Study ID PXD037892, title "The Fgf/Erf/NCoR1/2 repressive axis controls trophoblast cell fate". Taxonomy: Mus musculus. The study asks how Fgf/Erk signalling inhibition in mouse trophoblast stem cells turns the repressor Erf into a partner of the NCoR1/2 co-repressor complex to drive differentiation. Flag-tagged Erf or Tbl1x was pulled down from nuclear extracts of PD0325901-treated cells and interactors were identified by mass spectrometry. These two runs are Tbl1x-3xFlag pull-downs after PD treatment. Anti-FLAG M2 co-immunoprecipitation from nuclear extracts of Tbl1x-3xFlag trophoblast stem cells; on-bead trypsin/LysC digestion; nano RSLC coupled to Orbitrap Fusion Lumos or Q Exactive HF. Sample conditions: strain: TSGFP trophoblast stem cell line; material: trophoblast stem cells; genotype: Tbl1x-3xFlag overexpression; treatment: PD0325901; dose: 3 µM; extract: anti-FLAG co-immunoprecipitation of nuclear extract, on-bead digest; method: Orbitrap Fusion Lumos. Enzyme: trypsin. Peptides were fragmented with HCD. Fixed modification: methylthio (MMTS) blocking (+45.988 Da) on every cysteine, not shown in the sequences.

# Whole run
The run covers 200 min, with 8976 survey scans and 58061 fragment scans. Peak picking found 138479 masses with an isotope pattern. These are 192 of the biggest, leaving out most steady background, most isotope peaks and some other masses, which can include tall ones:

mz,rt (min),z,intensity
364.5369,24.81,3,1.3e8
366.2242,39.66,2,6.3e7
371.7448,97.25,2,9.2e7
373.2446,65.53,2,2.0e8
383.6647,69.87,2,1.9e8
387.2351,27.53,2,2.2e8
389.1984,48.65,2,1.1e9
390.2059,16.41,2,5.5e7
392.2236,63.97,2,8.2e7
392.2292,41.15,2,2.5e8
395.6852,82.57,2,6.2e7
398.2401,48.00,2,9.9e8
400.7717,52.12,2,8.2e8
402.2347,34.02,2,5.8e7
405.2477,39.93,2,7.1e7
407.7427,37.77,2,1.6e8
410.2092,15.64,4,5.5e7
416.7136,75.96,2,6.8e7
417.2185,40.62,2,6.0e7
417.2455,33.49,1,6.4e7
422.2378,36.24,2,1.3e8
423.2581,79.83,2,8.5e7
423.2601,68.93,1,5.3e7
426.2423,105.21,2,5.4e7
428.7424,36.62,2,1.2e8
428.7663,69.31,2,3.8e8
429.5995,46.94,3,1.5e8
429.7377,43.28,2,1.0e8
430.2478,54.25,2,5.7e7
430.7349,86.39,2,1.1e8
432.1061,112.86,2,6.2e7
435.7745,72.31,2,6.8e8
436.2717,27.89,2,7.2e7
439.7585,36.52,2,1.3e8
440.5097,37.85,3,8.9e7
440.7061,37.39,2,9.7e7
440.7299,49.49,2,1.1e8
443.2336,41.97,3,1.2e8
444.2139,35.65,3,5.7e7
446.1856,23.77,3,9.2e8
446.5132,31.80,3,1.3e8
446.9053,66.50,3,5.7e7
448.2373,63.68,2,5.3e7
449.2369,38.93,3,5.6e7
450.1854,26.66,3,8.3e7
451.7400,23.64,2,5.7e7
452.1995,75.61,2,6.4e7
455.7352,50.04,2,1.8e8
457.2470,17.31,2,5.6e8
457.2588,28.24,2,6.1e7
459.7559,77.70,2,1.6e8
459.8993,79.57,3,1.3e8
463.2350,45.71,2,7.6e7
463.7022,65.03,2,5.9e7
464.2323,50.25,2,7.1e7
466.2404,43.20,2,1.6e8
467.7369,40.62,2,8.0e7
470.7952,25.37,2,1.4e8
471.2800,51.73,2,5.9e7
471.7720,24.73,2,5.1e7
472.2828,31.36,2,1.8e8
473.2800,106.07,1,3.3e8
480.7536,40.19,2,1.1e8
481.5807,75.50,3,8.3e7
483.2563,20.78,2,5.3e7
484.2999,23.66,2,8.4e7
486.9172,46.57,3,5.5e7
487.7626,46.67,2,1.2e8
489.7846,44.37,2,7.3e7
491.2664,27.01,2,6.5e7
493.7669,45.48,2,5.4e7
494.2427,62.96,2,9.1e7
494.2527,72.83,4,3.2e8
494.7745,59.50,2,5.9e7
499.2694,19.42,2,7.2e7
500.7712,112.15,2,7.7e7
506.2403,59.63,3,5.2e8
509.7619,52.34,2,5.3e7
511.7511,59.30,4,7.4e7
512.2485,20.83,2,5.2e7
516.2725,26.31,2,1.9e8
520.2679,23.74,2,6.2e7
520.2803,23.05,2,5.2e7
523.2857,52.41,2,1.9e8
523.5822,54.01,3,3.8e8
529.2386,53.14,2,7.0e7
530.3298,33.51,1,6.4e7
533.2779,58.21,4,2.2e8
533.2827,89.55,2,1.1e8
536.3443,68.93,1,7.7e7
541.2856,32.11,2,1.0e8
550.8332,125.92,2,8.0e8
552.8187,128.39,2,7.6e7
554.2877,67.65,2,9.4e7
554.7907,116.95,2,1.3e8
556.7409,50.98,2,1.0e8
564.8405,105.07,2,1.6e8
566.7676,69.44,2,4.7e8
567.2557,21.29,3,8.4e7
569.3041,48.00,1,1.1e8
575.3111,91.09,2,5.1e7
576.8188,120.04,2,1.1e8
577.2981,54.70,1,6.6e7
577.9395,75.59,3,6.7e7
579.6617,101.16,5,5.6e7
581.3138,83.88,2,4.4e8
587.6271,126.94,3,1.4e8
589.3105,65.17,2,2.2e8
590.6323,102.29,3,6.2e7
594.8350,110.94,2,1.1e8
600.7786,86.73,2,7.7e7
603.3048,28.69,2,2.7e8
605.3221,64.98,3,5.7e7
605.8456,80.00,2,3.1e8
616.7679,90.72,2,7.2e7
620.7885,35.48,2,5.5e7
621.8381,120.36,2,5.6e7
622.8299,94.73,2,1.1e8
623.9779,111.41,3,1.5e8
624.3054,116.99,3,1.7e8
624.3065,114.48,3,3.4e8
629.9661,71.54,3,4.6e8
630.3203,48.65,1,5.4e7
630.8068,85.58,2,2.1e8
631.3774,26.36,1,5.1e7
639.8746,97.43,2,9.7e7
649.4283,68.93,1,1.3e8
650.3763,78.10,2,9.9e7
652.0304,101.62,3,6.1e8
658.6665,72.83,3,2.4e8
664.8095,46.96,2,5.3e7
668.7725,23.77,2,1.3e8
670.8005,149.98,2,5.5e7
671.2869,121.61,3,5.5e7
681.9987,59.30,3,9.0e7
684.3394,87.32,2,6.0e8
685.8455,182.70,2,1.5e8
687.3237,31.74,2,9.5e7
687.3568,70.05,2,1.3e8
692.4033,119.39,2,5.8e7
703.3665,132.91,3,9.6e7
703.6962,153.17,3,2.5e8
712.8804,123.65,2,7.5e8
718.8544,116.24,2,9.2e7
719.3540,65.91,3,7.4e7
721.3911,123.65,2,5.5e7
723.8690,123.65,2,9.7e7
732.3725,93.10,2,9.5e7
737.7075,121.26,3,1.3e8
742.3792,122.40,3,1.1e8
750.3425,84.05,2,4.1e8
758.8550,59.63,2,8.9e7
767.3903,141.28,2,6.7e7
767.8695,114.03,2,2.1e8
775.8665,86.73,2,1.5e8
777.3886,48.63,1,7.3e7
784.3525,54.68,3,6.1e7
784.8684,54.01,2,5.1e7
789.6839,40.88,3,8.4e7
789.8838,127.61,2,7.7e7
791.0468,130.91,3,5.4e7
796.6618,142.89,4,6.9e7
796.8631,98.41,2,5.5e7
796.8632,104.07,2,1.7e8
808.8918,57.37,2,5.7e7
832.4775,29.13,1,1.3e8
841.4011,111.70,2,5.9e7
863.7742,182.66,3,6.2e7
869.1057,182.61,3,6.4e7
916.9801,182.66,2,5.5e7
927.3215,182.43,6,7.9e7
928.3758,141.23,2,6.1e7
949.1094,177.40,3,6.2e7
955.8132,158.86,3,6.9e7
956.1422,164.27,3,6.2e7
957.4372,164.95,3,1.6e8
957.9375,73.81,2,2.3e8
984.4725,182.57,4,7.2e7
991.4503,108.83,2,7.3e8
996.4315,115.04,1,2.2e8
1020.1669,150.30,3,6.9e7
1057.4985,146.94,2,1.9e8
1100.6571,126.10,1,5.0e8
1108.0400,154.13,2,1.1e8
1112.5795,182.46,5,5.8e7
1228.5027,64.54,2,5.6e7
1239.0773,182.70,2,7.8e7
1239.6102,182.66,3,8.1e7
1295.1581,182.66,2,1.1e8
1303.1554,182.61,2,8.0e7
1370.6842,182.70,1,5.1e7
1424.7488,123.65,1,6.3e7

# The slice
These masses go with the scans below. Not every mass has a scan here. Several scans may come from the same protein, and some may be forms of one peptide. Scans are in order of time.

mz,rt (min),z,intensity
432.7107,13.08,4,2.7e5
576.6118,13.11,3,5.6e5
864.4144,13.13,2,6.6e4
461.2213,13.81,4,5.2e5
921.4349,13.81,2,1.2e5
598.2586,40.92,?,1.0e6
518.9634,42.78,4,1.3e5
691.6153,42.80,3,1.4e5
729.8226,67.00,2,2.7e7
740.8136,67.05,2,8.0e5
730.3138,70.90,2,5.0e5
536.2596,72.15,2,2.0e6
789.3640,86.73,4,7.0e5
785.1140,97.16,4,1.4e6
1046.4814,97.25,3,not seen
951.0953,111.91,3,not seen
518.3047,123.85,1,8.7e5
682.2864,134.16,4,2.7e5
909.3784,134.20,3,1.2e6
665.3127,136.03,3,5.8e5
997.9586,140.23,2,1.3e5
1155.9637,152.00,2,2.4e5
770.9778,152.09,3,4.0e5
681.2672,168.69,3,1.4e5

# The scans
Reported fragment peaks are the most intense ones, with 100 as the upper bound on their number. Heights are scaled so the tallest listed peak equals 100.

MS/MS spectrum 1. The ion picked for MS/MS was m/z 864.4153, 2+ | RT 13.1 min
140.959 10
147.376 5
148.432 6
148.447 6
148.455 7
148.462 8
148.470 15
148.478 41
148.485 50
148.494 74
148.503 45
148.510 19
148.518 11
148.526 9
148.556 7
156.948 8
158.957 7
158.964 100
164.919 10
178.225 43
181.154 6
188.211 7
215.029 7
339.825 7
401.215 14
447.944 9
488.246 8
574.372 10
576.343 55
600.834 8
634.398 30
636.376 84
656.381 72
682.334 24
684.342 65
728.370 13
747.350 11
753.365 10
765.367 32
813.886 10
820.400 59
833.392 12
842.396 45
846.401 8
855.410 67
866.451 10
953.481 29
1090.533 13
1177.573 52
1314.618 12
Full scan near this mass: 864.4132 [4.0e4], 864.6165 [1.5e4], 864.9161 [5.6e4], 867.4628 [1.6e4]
Top hit: TPSQHSHSIQHSPER
Certainty: 99%
Competing matches: none
Fragment assignments: y3 = 401.215, y4 = 488.246, y6 = 753.365, y7 = 866.451, y8 = 953.481, y9 = 1090.533, y10 = 1177.573, y11 = 1314.618, y13^2 = 765.367, y14^2 = 813.886, p-H2O^2 = 855.410

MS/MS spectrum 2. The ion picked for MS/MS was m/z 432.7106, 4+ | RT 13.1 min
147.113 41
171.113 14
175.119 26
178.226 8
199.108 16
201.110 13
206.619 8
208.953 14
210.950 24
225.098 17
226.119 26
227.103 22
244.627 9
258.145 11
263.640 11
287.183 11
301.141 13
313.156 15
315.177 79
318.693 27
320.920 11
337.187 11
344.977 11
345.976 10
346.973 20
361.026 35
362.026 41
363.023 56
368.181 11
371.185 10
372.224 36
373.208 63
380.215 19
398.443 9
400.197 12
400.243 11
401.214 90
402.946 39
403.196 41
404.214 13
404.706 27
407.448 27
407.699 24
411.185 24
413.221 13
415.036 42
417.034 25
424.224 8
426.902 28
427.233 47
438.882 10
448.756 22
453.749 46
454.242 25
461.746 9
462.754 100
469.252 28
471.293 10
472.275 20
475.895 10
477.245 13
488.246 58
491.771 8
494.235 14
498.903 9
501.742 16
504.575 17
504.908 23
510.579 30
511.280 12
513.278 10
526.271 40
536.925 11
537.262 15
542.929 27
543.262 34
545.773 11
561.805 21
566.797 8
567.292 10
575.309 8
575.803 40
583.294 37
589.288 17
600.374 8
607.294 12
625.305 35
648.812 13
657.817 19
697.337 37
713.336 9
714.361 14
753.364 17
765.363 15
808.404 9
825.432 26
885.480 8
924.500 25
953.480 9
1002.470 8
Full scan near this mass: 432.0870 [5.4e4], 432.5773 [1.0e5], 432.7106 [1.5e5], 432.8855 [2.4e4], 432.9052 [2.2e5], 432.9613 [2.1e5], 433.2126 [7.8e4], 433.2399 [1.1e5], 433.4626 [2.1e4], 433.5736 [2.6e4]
The same neutral mass as scan 1, in a different charge state and at about the same time. Recurring here: scan 1's y3, y4, y6, y8 and y13^2.
Top hit: TPSQHSHSIQHSPER
Certainty: 99%
Competing matches: none
Fragment assignments: y1 = 175.119, y3 = 401.214, y3^2 = 201.110, y4 = 488.246, y4^2 = 244.627, y5 = 625.305, y5^2 = 313.156, y6 = 753.364, y8 = 953.480, y8^2 = 477.245, y9^2 = 545.773, y10^2 = 589.288, y11^2 = 657.817, y11^3 = 438.882, y13^2 = 765.363, y13^3 = 510.579, y14^3 = 542.929, y14^4 = 407.448, b2 = 199.108, y5-H2O = 607.294, y6-H2O^2 = 368.181, y9-NH3^2 = 537.262, y11-H2O^2 = 648.812, y12-NH3^2 = 713.336, b10-H2O^2 = 543.262, a2 = 171.113, a3 = 258.145, y14^4+i = 407.699

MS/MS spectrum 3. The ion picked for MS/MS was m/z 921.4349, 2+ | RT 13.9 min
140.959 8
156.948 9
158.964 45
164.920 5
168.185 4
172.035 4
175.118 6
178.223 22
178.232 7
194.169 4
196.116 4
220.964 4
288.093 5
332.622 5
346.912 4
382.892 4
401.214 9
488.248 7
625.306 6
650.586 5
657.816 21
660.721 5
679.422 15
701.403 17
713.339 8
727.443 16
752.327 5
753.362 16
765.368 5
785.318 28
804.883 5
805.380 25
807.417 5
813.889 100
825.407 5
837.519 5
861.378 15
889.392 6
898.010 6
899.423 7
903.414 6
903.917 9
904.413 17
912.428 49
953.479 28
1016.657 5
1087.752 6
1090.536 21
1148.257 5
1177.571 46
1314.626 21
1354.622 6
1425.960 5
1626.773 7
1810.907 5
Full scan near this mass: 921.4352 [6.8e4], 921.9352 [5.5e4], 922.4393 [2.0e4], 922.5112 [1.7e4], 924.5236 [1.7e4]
Relative to scan 1, this peptide measures about 114.04 Da heavier. Recurring here: that scan's y4, y6, y8, y9, y10, y11, y13^2 and y14^2.
Top hit: NTPSQHSHSIQHSPER
Certainty: 99%
Competing matches: none
Fragment assignments: y1 = 175.118, y3 = 401.214, y4 = 488.248, y5 = 625.306, y6 = 753.362, y8 = 953.479, y9 = 1090.536, y10 = 1177.571, y11 = 1314.626, y11^2 = 657.816, y13^2 = 765.368, y14 = 1626.773, y14^2 = 813.889, b7 = 752.327, b8 = 889.392, b12 = 1354.622, y12-NH3^2 = 713.339, y14-H2O^2 = 804.883, y14-NH3^2 = 805.380, p-H2O^2 = 912.428

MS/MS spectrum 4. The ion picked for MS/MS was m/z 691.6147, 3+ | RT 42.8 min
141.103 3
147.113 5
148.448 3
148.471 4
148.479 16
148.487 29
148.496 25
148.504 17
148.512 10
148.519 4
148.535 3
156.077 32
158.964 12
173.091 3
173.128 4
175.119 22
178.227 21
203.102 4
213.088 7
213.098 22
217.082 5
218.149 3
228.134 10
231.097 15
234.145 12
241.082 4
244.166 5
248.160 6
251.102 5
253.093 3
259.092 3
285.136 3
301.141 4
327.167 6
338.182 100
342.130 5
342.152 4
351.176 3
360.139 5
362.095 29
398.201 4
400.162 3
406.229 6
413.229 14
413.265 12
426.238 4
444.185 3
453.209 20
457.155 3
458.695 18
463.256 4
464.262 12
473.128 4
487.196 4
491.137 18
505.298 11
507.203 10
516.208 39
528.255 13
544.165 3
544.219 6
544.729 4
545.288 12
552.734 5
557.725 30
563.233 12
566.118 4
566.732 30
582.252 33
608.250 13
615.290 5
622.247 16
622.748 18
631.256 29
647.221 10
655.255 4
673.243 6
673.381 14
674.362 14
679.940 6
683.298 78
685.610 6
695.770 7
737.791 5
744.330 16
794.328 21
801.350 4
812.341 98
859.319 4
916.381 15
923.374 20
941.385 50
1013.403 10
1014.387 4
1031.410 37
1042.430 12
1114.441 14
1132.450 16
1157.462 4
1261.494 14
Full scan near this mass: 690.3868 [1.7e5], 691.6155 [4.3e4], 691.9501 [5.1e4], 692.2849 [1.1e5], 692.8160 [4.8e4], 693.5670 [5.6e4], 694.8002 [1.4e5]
Top hit: KFHDSEGDDTEETEDYR
Certainty: 99%
Competing matches: none
Fragment assignments: y1 = 175.119, y2 = 338.182, y3 = 453.209, y4 = 582.252, y5 = 683.298, y5^2 = 342.152, y6 = 812.341, y7 = 941.385, y8 = 1042.430, y9 = 1157.462, b3 = 413.229, b4 = 528.255, b5 = 615.290, b6 = 744.330, b7 = 801.350, b8 = 916.381, b8^2 = 458.695, b9 = 1031.410, b9^2 = 516.208, b10 = 1132.450, b10^2 = 566.732, b11 = 1261.494, b11^2 = 631.256, b12^2 = 695.770, y6-H2O = 794.328, y7-H2O = 923.374, b9-H2O = 1013.403, b9-NH3 = 1014.387, b9-H2O^2 = 507.203, b10-H2O = 1114.441, b10-H2O^2 = 557.725, b11-H2O^2 = 622.247, b13-NH3^2 = 737.791, b15-H2O^2 = 859.319, p-H2O^3 = 685.610, internal TE-CO = 203.102, internal TE-H2O = 213.088, internal SE = 217.082, internal TE = 231.097, internal EE-H2O = 241.082, internal HD = 253.093, internal EE = 259.092, internal FH = 285.136, internal TEE-H2O = 342.130, internal TEE = 360.139, internal FHD = 400.162, internal FHDS = 487.196, b11-H2O^2+i = 622.748

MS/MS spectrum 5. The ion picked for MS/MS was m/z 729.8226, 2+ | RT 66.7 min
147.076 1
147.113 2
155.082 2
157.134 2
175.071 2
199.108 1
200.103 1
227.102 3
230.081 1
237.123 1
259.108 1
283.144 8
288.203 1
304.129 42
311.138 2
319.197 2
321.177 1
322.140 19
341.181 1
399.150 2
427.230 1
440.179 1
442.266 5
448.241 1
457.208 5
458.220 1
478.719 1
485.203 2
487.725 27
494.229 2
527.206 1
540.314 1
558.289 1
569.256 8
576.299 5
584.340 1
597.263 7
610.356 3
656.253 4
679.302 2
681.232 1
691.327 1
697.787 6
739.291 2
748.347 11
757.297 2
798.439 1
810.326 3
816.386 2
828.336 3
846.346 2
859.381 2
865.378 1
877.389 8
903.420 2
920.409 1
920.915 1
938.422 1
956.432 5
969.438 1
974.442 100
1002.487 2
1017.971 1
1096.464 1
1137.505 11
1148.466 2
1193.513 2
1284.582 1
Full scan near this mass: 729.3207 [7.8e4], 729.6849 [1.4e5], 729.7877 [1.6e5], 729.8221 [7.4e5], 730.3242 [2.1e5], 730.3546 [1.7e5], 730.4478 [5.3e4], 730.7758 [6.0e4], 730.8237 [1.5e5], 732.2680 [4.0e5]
Top hit: SSFYPEGDQETAK
Certainty: 99%
Competing matches: none
Fragment assignments: y1 = 147.113, y3 = 319.197, y4 = 448.241, y5 = 576.299, y6 = 691.327, y7 = 748.347, y8 = 877.389, y9 = 974.442, y9^2 = 487.725, y10 = 1137.505, y10^2 = 569.256, y11 = 1284.582, b2 = 175.071, b3 = 322.140, b4 = 485.203, y5-H2O = 558.289, y8-H2O = 859.381, y9-H2O = 956.432, y9-H2O^2 = 478.719, b3-H2O = 304.129, a2 = 147.076, a4 = 457.208, internal PE-CO = 199.108, internal PE = 227.102, internal FY-CO = 283.144, internal FY = 311.138, internal PEGD = 399.150, internal PEGDQ = 527.206, internal PEGDQE = 656.253

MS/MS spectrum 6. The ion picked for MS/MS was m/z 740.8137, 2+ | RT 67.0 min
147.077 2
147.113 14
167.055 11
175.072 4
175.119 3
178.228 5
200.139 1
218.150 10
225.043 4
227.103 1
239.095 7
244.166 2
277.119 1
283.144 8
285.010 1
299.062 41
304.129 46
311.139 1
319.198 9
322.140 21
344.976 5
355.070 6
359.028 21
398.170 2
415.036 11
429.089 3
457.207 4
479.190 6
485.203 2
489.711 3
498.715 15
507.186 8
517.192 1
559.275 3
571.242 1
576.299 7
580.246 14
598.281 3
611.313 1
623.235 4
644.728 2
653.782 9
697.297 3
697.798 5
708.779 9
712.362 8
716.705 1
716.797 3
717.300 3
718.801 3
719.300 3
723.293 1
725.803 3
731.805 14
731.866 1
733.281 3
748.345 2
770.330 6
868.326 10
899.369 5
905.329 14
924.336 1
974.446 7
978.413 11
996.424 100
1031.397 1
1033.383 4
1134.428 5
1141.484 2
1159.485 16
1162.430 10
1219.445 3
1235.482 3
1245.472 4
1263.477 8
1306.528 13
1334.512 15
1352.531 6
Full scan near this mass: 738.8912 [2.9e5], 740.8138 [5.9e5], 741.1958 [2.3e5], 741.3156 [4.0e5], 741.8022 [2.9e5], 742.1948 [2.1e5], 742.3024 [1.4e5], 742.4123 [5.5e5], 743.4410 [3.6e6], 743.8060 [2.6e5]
Relative to scan 5, this peptide measures about 21.98 Da heavier. Recurring here: scan 5's b2, b3, b4, y1, y3, y5 and y7. Moved by the same mass, divided by the ion's charge: that scan's y8 to 899.369, y9 to 996.424, y9^2 to 498.715, y10 to 1159.485, y10^2 to 580.246.
Top hit: SSFYPEGDQETAK and a sodium ion in place of a proton (+21.982 Da), position not fixed by the fragments
Certainty: 90%
Competing matches: none
Fragment assignments: y1 = 147.113, y2 = 218.150, y3 = 319.198, y5 = 576.299, y7 = 748.345, y8 = 899.369, y9 = 996.424, y9^2 = 498.715, y10 = 1159.485, y10^2 = 580.246, y11^2 = 653.782, y12^2 = 697.297, b2 = 175.072, b3 = 322.140, b4 = 485.203, b6 = 733.281, b8 = 905.329, b9 = 1033.383, b10 = 1162.430, b11 = 1263.477, b12 = 1334.512, y2-H2O = 200.139, y5-NH3 = 559.275, y9-H2O = 978.413, y9-H2O^2 = 489.711, y10-H2O = 1141.484, y10-H2O^2 = 571.242, b3-H2O = 304.129, b11-H2O = 1245.472, a2 = 147.077, a4 = 457.207, a10 = 1134.428, a11 = 1235.482, p-H2O^2 = 731.805, internal FY-CO = 283.144, internal FY = 311.139, internal SFY = 398.170, y12^2+i = 697.798

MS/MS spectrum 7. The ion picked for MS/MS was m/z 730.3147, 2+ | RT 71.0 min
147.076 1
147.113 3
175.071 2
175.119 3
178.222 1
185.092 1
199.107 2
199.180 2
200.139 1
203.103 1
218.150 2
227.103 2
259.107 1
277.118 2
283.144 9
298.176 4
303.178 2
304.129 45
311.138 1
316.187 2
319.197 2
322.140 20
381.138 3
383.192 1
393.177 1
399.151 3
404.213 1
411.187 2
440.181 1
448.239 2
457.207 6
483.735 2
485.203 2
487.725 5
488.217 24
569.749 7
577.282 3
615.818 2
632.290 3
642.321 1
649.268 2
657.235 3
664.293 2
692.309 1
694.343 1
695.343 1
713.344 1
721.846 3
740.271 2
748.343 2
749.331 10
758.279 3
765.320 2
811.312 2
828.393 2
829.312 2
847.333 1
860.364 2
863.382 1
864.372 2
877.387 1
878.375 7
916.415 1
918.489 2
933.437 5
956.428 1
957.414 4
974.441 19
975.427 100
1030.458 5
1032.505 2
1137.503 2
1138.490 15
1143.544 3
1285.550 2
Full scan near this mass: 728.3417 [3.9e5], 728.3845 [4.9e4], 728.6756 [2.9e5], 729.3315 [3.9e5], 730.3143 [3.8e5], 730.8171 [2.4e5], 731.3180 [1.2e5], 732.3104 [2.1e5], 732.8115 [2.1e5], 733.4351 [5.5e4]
Relative to scan 5, this peptide measures about 0.98 Da heavier. Recurring here: scan 5's b2, b3, b4, y1, y3 and y4. Shifted by that mass: that scan's y5 to 577.282, y6 to 692.309, y7 to 749.331, y8 to 878.375, y9 to 975.427.
Top hit: SSFYPEGDQ[+0.9840]ETAK
Certainty: 99%
Competing matches: none
Fragment assignments: y1 = 147.113, y2 = 218.150, y3 = 319.197, y4 = 448.239, y5 = 577.282, y6 = 692.309, y7 = 749.331, y8 = 878.375, y9 = 975.427, y9^2 = 488.217, y10 = 1138.490, y10^2 = 569.749, y11 = 1285.550, b2 = 175.071, b3 = 322.140, b4 = 485.203, y2-H2O = 200.139, y8-H2O = 860.364, y9-H2O = 957.414, b3-H2O = 304.129, a2 = 147.076, a4 = 457.207, internal PE-CO = 199.107, internal PE = 227.103, internal FY-CO = 283.144, internal FY = 311.138, internal PEGD = 399.151, internal PEGDQ[+0.9840]E = 657.235

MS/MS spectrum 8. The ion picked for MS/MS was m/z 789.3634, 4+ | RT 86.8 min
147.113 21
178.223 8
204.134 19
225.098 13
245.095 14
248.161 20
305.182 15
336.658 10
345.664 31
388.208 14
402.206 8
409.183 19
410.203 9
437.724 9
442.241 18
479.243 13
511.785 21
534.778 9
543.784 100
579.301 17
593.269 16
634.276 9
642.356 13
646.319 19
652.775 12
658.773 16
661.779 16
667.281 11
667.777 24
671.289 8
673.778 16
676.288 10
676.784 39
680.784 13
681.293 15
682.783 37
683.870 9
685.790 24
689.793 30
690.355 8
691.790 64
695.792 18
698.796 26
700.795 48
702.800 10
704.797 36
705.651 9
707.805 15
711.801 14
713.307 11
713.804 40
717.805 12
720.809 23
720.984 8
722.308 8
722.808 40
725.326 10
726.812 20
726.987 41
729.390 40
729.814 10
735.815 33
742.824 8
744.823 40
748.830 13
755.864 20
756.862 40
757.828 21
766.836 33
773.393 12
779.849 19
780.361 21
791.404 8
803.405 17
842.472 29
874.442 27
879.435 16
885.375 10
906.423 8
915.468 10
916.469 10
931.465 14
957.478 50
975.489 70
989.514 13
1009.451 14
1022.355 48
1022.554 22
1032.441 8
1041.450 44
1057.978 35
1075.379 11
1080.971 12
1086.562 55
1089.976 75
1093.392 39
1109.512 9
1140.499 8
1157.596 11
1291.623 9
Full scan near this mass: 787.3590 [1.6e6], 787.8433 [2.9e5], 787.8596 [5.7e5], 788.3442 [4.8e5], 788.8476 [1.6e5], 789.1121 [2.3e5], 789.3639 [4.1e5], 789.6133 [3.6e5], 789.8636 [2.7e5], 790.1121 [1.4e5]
Top hit: SPHSPSPIATPPSQSSSCSDAPM[+15.9949]LSTVHSAK at M+1
Certainty: 95%
Competing matches: none
Fragment assignments: y1 = 147.113, y3 = 305.182, y4 = 442.241, y6 = 642.356, y7 = 729.390, y8 = 842.472, y9 = 989.514, y10 = 1086.562, y10^2 = 543.784, y11 = 1157.596, y11^2 = 579.301, y17^2 = 885.375, y20^2 = 1041.450, y21^2 = 1089.976, y21^3 = 726.987, y22^2 = 1140.499, b4 = 409.183, b6 = 593.269, b7^2 = 345.664, b8 = 803.405, b8^2 = 402.206, b9 = 874.442, b9^2 = 437.724, b10 = 975.489, y10-CH4SO^2 = 511.785, y10-H2O^2 = 534.778, y20-CH4SO^2 = 1009.451, y20-H2O^2 = 1032.441, y21-CH4SO^2 = 1057.978, y21-H2O^2 = 1080.971, b7-H2O^2 = 336.658, b10-H2O = 957.478, b10-H2O^2 = 479.243, internal PPSQ = 410.203

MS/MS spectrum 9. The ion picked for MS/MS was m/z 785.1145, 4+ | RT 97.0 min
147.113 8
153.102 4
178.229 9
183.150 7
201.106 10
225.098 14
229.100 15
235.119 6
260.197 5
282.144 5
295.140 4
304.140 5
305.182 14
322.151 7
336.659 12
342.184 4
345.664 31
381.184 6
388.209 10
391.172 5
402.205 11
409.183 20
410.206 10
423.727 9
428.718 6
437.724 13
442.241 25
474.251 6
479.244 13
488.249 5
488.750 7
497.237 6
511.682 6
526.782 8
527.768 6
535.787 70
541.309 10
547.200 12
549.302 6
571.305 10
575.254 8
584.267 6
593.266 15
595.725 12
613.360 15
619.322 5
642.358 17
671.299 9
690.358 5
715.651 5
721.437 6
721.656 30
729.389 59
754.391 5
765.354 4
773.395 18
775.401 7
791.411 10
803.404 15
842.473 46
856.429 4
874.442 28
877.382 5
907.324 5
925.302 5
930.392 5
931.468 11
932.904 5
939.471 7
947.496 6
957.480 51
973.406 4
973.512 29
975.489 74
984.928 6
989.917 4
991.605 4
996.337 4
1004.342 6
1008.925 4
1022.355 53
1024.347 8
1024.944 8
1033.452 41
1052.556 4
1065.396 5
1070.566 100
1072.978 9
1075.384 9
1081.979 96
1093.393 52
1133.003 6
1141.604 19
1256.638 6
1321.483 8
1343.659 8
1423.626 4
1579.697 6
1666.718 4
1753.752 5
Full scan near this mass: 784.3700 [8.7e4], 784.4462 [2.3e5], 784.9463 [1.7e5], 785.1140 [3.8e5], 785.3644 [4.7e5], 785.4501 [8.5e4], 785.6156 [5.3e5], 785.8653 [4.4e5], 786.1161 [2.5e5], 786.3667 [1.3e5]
Top hit: SPHSPSPIATPPSQSSSCSDAPMLSTVHSAK
Certainty: 99%
Competing matches: none
Fragment assignments: y1 = 147.113, y3 = 305.182, y4 = 442.241, y5 = 541.309, y6 = 642.358, y7 = 729.389, y8 = 842.473, y9 = 973.512, y10 = 1070.566, y10^2 = 535.787, y11 = 1141.604, y11^2 = 571.305, y13 = 1343.659, y15 = 1579.697, y16 = 1666.718, y17 = 1753.752, y17^2 = 877.382, y19^2 = 984.928, y20^2 = 1033.452, y21^2 = 1081.979, y21^3 = 721.656, b3 = 322.151, b4 = 409.183, b6 = 593.266, b7^2 = 345.664, b8 = 803.404, b8^2 = 402.205, b9 = 874.442, b9^2 = 437.724, b10 = 975.489, b10^2 = 488.249, b13 = 1256.638, y10-H2O = 1052.556, y10-H2O^2 = 526.782, y20-NH3^2 = 1024.944, y21-H2O^2 = 1072.978, b3-H2O = 304.140, b4-H2O = 391.172, b6-H2O = 575.254, b7-H2O^2 = 336.659, b9-H2O = 856.429, b9-H2O^2 = 428.718, b10-H2O = 957.480, b10-H2O^2 = 479.244, b11-H2O^2 = 527.768, b19-NH3^2 = 932.904, b20-H2O^2 = 989.917, a10 = 947.496, internal PM-CO = 201.106, internal HS = 225.098, internal PM = 229.100, internal PH = 235.119, internal PSP = 282.144, internal PML = 342.184, internal PPSQ = 410.206, internal PPSQS = 497.237, internal PPSQSS = 584.267

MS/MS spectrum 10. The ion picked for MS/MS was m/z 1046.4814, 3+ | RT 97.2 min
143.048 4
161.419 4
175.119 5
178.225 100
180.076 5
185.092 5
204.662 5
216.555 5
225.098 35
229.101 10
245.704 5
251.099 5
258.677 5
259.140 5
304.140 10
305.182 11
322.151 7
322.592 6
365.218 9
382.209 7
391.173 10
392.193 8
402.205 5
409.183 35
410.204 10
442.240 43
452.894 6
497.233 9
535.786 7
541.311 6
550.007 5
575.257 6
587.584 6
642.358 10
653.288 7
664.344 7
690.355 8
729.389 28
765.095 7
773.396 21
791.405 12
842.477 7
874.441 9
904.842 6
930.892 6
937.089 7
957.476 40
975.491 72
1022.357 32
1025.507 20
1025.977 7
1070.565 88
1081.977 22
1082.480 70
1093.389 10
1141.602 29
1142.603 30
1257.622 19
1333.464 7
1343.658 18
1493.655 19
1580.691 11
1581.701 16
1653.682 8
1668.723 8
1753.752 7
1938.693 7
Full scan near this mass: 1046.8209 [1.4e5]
Same neutral mass as scan 9, at another charge and at about the same time. Shared peaks include scan 9's y7, y8, y10, y10^2, y11, y13, y17 and y21^2.
Top hit: SPHSPSPIATPPSQSSSCSDAPMLSTVHSAK
Certainty: 99%
Competing matches: none
Fragment assignments: y3 = 305.182, y4 = 442.240, y5 = 541.311, y6 = 642.358, y7 = 729.389, y8 = 842.477, y10 = 1070.565, y10^2 = 535.786, y11 = 1141.602, y13 = 1343.658, y17 = 1753.752, y21^2 = 1081.977, b2 = 185.092, b3 = 322.151, b4 = 409.183, b8^2 = 402.205, b9 = 874.441, b10 = 975.491, b3-H2O = 304.140, b4-H2O = 391.173, b6-H2O = 575.257, b10-H2O = 957.476, internal HS = 225.098, internal PM = 229.101, internal PPSQ = 410.204, internal PPSQS = 497.233, y11+i = 1142.603

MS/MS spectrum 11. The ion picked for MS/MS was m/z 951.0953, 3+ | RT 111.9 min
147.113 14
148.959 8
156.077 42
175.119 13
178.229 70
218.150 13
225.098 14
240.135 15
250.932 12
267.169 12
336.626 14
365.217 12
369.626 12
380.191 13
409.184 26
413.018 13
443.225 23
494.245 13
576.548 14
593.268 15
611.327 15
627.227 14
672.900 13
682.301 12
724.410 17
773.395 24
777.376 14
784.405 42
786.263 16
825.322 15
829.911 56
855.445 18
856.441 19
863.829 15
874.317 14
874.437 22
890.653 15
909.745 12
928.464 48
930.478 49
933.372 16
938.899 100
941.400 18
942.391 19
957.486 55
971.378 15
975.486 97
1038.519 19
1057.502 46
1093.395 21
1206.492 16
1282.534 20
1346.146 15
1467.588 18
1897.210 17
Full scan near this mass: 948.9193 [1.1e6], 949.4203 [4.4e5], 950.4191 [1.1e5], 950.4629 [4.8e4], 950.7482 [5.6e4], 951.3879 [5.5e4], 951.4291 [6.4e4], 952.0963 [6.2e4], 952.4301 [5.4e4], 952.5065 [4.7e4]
Relative to scan 10, this peptide measures about 286.16 Da lighter. Shared peaks include scan 10's b4, b9 and b10. Moved by the same mass: scan 10's y4 to 156.077 (y1 here), y7 to 443.225 (y4 here), y10 to 784.405 (y7 here), y11 to 855.445 (y8 here), y13 to 1057.502 (y10 here).
Top hit: SPHSPSPIATPPSQSSSCSDAPMLSTVH
Certainty: 90%
Competing matches: none
Fragment assignments: y1 = 156.077, y4 = 443.225, y7 = 784.405, y8 = 855.445, y10 = 1057.502, y11 = 1206.492, y14 = 1467.588, y18^2 = 938.899, b4 = 409.184, b6 = 593.268, b9 = 874.437, b10 = 975.486, b19^2 = 941.400, b9-H2O = 856.441, b10-H2O = 957.486, internal HS = 225.098

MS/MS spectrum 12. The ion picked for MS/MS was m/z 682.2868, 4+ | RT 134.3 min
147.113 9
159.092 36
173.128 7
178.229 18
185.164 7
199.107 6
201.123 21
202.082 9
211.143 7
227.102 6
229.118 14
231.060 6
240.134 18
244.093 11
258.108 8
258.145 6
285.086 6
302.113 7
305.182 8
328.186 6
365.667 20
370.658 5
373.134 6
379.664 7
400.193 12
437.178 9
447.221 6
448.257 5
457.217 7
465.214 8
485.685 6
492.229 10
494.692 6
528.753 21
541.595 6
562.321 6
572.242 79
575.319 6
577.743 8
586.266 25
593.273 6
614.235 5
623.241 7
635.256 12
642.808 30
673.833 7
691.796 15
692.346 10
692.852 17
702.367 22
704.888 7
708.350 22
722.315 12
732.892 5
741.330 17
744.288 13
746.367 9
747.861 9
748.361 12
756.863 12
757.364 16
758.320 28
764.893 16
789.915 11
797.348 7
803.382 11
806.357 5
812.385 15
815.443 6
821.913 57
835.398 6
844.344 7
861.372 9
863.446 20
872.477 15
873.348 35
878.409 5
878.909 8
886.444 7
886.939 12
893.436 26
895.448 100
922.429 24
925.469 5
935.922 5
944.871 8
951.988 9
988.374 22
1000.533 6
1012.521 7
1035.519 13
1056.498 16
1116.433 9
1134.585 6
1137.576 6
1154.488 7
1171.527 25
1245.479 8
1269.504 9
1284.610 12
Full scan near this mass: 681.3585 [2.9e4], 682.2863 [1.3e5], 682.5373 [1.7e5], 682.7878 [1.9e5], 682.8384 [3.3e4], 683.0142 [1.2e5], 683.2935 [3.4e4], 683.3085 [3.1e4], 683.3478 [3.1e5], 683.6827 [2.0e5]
Top hit: GRADGDWDDQEVLDYFS[+79.9663]DKESAK
Certainty: 98%
Competing matches: none
Fragment assignments: y1 = 147.113, y3 = 305.182, y5 = 562.321, y7 = 844.344, y9^2 = 577.743, y10 = 1269.504, y10^2 = 635.256, y11^2 = 691.796, y12^2 = 741.330, b4 = 400.193, b5 = 457.217, b6 = 572.242, b7 = 758.320, b7^2 = 379.664, b8 = 873.348, b8^2 = 437.178, b9 = 988.374, b9^2 = 494.692, b10 = 1116.433, b11 = 1245.479, b11^2 = 623.241, y2-NH3 = 201.123, y7-H3PO4 = 746.367, y8-H3PO4 = 893.436, y8-H3PO4^2 = 447.221, y9-H3PO4 = 1056.498, y9-H3PO4^2 = 528.753, y10-H3PO4 = 1171.527, y10-H3PO4^2 = 586.266, y11-H3PO4 = 1284.610, y11-H3PO4^2 = 642.808, y12-H3PO4^2 = 692.346, y13-H3PO4^2 = 756.863, y14-NH3^2 = 861.372, y15-H3PO4^2 = 878.409, y16-H3PO4^2 = 935.922, b7-H2O^2 = 370.658, b9-H2O^2 = 485.685, b11-H2O^2 = 614.235, internal EV = 229.118, internal DD = 231.060, internal KE-H2O = 240.134, internal DQ = 244.093, internal QE = 258.108, internal KE = 258.145, internal DW = 302.113, internal VLD = 328.186, internal DQE = 373.134, W immonium = 159.092, y13-H3PO4^2+i = 757.364, y15-H3PO4^2+i = 878.909

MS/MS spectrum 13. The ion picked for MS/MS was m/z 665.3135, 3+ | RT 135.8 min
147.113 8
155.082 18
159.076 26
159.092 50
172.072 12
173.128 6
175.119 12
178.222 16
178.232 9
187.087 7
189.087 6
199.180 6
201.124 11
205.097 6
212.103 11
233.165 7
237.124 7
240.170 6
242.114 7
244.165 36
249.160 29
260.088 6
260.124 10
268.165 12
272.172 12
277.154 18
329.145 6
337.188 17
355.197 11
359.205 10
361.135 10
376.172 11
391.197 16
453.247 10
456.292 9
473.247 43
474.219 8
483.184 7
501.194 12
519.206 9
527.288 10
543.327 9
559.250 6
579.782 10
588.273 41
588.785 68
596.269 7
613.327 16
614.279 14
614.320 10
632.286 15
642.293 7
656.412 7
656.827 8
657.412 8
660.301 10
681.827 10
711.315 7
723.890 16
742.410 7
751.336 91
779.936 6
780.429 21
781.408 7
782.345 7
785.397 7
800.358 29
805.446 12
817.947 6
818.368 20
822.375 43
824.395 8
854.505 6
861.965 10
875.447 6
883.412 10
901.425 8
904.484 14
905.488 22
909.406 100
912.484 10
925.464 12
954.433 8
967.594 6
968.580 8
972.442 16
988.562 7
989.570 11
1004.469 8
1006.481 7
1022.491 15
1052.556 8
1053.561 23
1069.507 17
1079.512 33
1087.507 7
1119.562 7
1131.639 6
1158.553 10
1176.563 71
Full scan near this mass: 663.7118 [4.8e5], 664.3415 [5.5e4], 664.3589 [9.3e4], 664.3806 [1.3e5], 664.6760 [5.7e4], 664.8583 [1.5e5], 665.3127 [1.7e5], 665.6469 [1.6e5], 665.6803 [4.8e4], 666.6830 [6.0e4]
Top hit: SATSGDIWPGLSAYDNSPR
Certainty: 99%
Competing matches: none
Fragment assignments: y1 = 175.119, y2 = 272.172, y3 = 359.205, y4 = 473.247, y4^2 = 237.124, y5 = 588.273, y6 = 751.336, y6^2 = 376.172, y7 = 822.375, y8 = 909.406, y9 = 1022.491, y10 = 1079.512, y11 = 1176.563, y11^2 = 588.785, y12^2 = 681.827, y15^2 = 824.395, b2 = 159.076, b3 = 260.124, b6 = 519.206, b7 = 632.286, b8 = 818.368, b10 = 972.442, y11-H2O = 1158.553, y11-H2O^2 = 579.782, b3-H2O = 242.114, b4-H2O = 329.145, b6-H2O = 501.194, b7-H2O = 614.279, b8-H2O = 800.358, b10-H2O = 954.433, internal PG = 155.082, internal LS-CO = 173.128, internal TS = 189.087, internal LS = 201.124, internal SGD = 260.088, internal PGL = 268.165, internal PGLS = 355.197, internal TSGD = 361.135, W immonium = 159.092

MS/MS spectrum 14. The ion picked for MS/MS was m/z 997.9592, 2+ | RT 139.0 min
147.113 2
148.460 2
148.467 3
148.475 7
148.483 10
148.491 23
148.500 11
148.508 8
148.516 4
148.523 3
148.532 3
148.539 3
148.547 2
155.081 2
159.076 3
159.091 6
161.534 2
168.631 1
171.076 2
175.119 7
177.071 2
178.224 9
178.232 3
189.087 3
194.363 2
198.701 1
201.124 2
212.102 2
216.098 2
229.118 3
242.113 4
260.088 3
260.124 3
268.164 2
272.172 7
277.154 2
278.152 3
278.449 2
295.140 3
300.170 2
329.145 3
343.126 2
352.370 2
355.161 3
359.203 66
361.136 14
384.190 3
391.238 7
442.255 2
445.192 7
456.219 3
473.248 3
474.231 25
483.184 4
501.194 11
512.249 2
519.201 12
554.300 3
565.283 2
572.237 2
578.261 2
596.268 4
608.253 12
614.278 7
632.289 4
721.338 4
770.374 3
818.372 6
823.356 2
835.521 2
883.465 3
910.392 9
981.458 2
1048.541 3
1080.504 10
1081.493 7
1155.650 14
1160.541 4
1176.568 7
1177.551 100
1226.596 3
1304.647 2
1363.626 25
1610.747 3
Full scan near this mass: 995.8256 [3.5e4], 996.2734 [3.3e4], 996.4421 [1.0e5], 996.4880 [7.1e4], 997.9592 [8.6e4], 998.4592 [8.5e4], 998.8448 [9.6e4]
Relative to scan 13, this peptide measures about 0.99 Da heavier. The peaks in common include that scan's b2, b3, b6, b7, b8, y1, y2 and y3. Shifted by that mass: scan 13's y4 to 474.231, y7 to 823.356, y8 to 910.392, y10 to 1080.504, y11 to 1177.551.
Top hit: SATSGDIWPGLSAYDN[+0.9840]SPR
Certainty: 99%
Competing matches: none
Fragment assignments: y1 = 175.119, y2 = 272.172, y3 = 359.203, y4 = 474.231, y7 = 823.356, y8 = 910.392, y10 = 1080.504, y11 = 1177.551, y12 = 1363.626, b2 = 159.076, b3 = 260.124, b6 = 519.201, b7 = 632.289, b8 = 818.372, y4-H2O = 456.219, y5-NH3 = 572.237, b3-H2O = 242.113, b4-H2O = 329.145, b6-H2O = 501.194, b7-H2O = 614.278, internal PG = 155.081, internal TS-H2O = 171.076, internal TS = 189.087, internal LS = 201.124, internal DI = 229.118, internal SGD = 260.088, internal PGL = 268.164, internal IW = 300.170, internal TSGD = 361.136, internal DIWP = 512.249, W immonium = 159.091

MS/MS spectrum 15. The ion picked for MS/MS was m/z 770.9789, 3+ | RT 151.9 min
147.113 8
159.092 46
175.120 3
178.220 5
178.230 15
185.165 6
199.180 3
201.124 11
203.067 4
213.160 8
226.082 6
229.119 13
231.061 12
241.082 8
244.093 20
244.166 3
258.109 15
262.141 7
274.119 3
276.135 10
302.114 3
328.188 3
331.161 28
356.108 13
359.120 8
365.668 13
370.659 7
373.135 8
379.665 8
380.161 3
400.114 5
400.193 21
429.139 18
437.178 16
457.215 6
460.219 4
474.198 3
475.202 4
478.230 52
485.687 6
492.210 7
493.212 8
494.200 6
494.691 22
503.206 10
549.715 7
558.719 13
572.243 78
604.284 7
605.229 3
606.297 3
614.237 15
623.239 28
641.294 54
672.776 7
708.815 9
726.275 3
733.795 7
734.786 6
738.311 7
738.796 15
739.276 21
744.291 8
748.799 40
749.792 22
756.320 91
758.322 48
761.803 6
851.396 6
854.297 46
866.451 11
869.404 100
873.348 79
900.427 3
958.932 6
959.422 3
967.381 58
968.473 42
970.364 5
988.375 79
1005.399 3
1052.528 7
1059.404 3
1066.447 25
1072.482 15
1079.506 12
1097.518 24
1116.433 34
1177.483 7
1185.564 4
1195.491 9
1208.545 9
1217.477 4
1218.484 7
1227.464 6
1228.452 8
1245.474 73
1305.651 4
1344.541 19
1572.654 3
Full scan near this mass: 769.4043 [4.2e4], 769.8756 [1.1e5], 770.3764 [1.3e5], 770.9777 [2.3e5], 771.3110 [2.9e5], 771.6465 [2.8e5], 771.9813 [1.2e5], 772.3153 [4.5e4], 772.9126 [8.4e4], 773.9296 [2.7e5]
Relative to scan 12, this peptide measures about 415.20 Da lighter. Recurring here: scan 12's b8, b8^2, b9, b9^2, b10, b11, b11^2 and y1. Moved by the same mass: that scan's y7 to 429.139 (y3 here), y10 to 854.297 (y6 here).
Top hit: GRADGDWDDQEVLDYFS[+79.9663]DK
Certainty: 99%
Competing matches: none
Fragment assignments: y1 = 147.113, y2 = 262.141, y3 = 429.139, y5 = 739.276, y6 = 854.297, y7 = 967.381, y8 = 1066.447, y9 = 1195.491, b4 = 400.193, b5 = 457.215, b6 = 572.243, b7 = 758.322, b7^2 = 379.665, b8 = 873.348, b8^2 = 437.178, b9 = 988.375, b9^2 = 494.691, b10 = 1116.433, b10^2 = 558.719, b11 = 1245.474, b11^2 = 623.239, b12 = 1344.541, b12^2 = 672.776, b14 = 1572.654, y3-H3PO4 = 331.161, y4-H3PO4 = 478.230, y5-H3PO4 = 641.294, y6-H3PO4 = 756.320, y7-H3PO4 = 869.404, y8-H3PO4 = 968.473, y9-H3PO4 = 1097.518, y9-H2O = 1177.483, b7-H2O^2 = 370.659, b9-H2O = 970.364, b9-H2O^2 = 485.687, b10-H2O^2 = 549.715, b11-H2O = 1227.464, b11-NH3 = 1228.452, b11-H2O^2 = 614.237, a11 = 1217.477, internal VL-CO = 185.165, internal EV-CO = 201.124, internal DD-CO = 203.067, internal VL = 213.160, internal EV = 229.119, internal DD = 231.061, internal DQ = 244.093, internal QE = 258.109, internal DW-CO = 274.119, internal DW = 302.114, internal VLD = 328.188, internal DDQ = 359.120, internal DQE = 373.135, W immonium = 159.092

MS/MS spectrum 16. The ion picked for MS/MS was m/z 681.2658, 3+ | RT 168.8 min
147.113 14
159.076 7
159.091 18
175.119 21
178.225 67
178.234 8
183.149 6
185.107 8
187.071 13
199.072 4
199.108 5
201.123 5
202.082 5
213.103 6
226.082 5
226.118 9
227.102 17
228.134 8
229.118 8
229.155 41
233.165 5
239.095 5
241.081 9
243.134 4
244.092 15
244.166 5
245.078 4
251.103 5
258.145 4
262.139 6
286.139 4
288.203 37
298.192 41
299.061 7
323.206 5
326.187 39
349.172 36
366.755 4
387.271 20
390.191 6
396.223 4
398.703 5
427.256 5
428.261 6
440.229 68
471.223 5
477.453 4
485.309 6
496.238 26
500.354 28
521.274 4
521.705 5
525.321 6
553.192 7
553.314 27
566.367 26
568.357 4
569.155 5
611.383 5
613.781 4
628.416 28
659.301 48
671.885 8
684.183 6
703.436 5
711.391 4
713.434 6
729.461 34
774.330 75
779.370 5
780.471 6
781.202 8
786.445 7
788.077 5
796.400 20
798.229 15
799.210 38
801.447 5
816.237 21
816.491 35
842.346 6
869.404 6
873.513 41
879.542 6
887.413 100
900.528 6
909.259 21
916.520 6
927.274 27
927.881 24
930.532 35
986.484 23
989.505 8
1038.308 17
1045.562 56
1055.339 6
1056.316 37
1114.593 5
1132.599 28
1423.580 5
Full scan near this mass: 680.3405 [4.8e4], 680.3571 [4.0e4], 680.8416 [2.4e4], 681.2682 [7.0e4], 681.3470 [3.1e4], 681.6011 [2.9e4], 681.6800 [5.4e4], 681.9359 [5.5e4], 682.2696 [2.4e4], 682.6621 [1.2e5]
Top hit: ADGDWDDQEVLDYFSDK with an aluminium ion in place of three protons (+23.958 Da); the site is not settled
Certainty: 90%
Competing matches: none
Fragment assignments: y1 = 147.113, y2 = 262.139, y3 = 349.172, y4 = 496.238, y5 = 659.301, y6 = 774.330, y7 = 887.413, y8 = 986.484, y13^2 = 842.346, b2 = 187.071, b3 = 244.092, b6 = 684.183, b7 = 799.210, b8 = 927.274, b9 = 1056.316, y7-H2O = 869.404, y10-NH3^2 = 613.781, b3-H2O = 226.082, b7-H2O = 781.202, b8-H2O = 909.259, b9-H2O = 1038.308, a2 = 159.076, internal WD[+23.9581]DQ = 569.155, W immonium = 159.091

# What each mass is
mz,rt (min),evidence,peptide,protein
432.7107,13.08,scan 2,TPSQHSHSIQHSPER,Bclaf1
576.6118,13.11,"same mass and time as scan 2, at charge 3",TPSQHSHSIQHSPER,Bclaf1
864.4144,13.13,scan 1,TPSQHSHSIQHSPER,Bclaf1
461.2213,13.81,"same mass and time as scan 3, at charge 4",NTPSQHSHSIQHSPER,Bclaf1
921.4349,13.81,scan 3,NTPSQHSHSIQHSPER,Bclaf1
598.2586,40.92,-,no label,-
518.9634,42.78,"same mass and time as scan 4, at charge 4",KFHDSEGDDTEETEDYR,Bclaf1
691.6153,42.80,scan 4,KFHDSEGDDTEETEDYR,Bclaf1
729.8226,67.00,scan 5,SSFYPEGDQETAK,Bclaf1
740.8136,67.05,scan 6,SSFYPEGDQETAK + a sodium ion in place of a proton (+21.982 Da) (site open),Bclaf1
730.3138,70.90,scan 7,SSFYPEGDQ[+0.9840]ETAK,Bclaf1
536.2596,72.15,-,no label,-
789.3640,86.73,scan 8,SPHSPSPIATPPSQSSSCSDAPM[+15.9949]LSTVHSAK at M+1,Bclaf1
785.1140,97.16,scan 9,SPHSPSPIATPPSQSSSCSDAPMLSTVHSAK,Bclaf1
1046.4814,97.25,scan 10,SPHSPSPIATPPSQSSSCSDAPMLSTVHSAK,Bclaf1
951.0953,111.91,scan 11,SPHSPSPIATPPSQSSSCSDAPMLSTVH,Bclaf1
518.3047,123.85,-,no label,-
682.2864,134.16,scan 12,GRADGDWDDQEVLDYFS[+79.9663]DKESAK,Bclaf1
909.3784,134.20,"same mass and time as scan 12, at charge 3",GRADGDWDDQEVLDYFS[+79.9663]DKESAK,Bclaf1
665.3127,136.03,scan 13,SATSGDIWPGLSAYDNSPR,Bclaf1
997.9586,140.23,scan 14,SATSGDIWPGLSAYDN[+0.9840]SPR,Bclaf1
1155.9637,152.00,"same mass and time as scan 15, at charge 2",GRADGDWDDQEVLDYFS[+79.9663]DK,Bclaf1
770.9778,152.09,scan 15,GRADGDWDDQEVLDYFS[+79.9663]DK,Bclaf1
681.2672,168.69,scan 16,"ADGDWDDQEVLDYFSDK plus an aluminium ion in place of three protons (+23.958 Da), site not determined",Bclaf1

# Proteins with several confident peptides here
- Scans 1, 2, 3, 4, 5, 6, 7, 8, 9, 10, 11, 12, 13, 14, 15 and 16: 10 peptides of Bcl-2-associated transcription factor 1 (Bclaf1, Q8K019). These scans cover residues 205-270, 318-330, 367-389 and 391-407 of its 919 residues.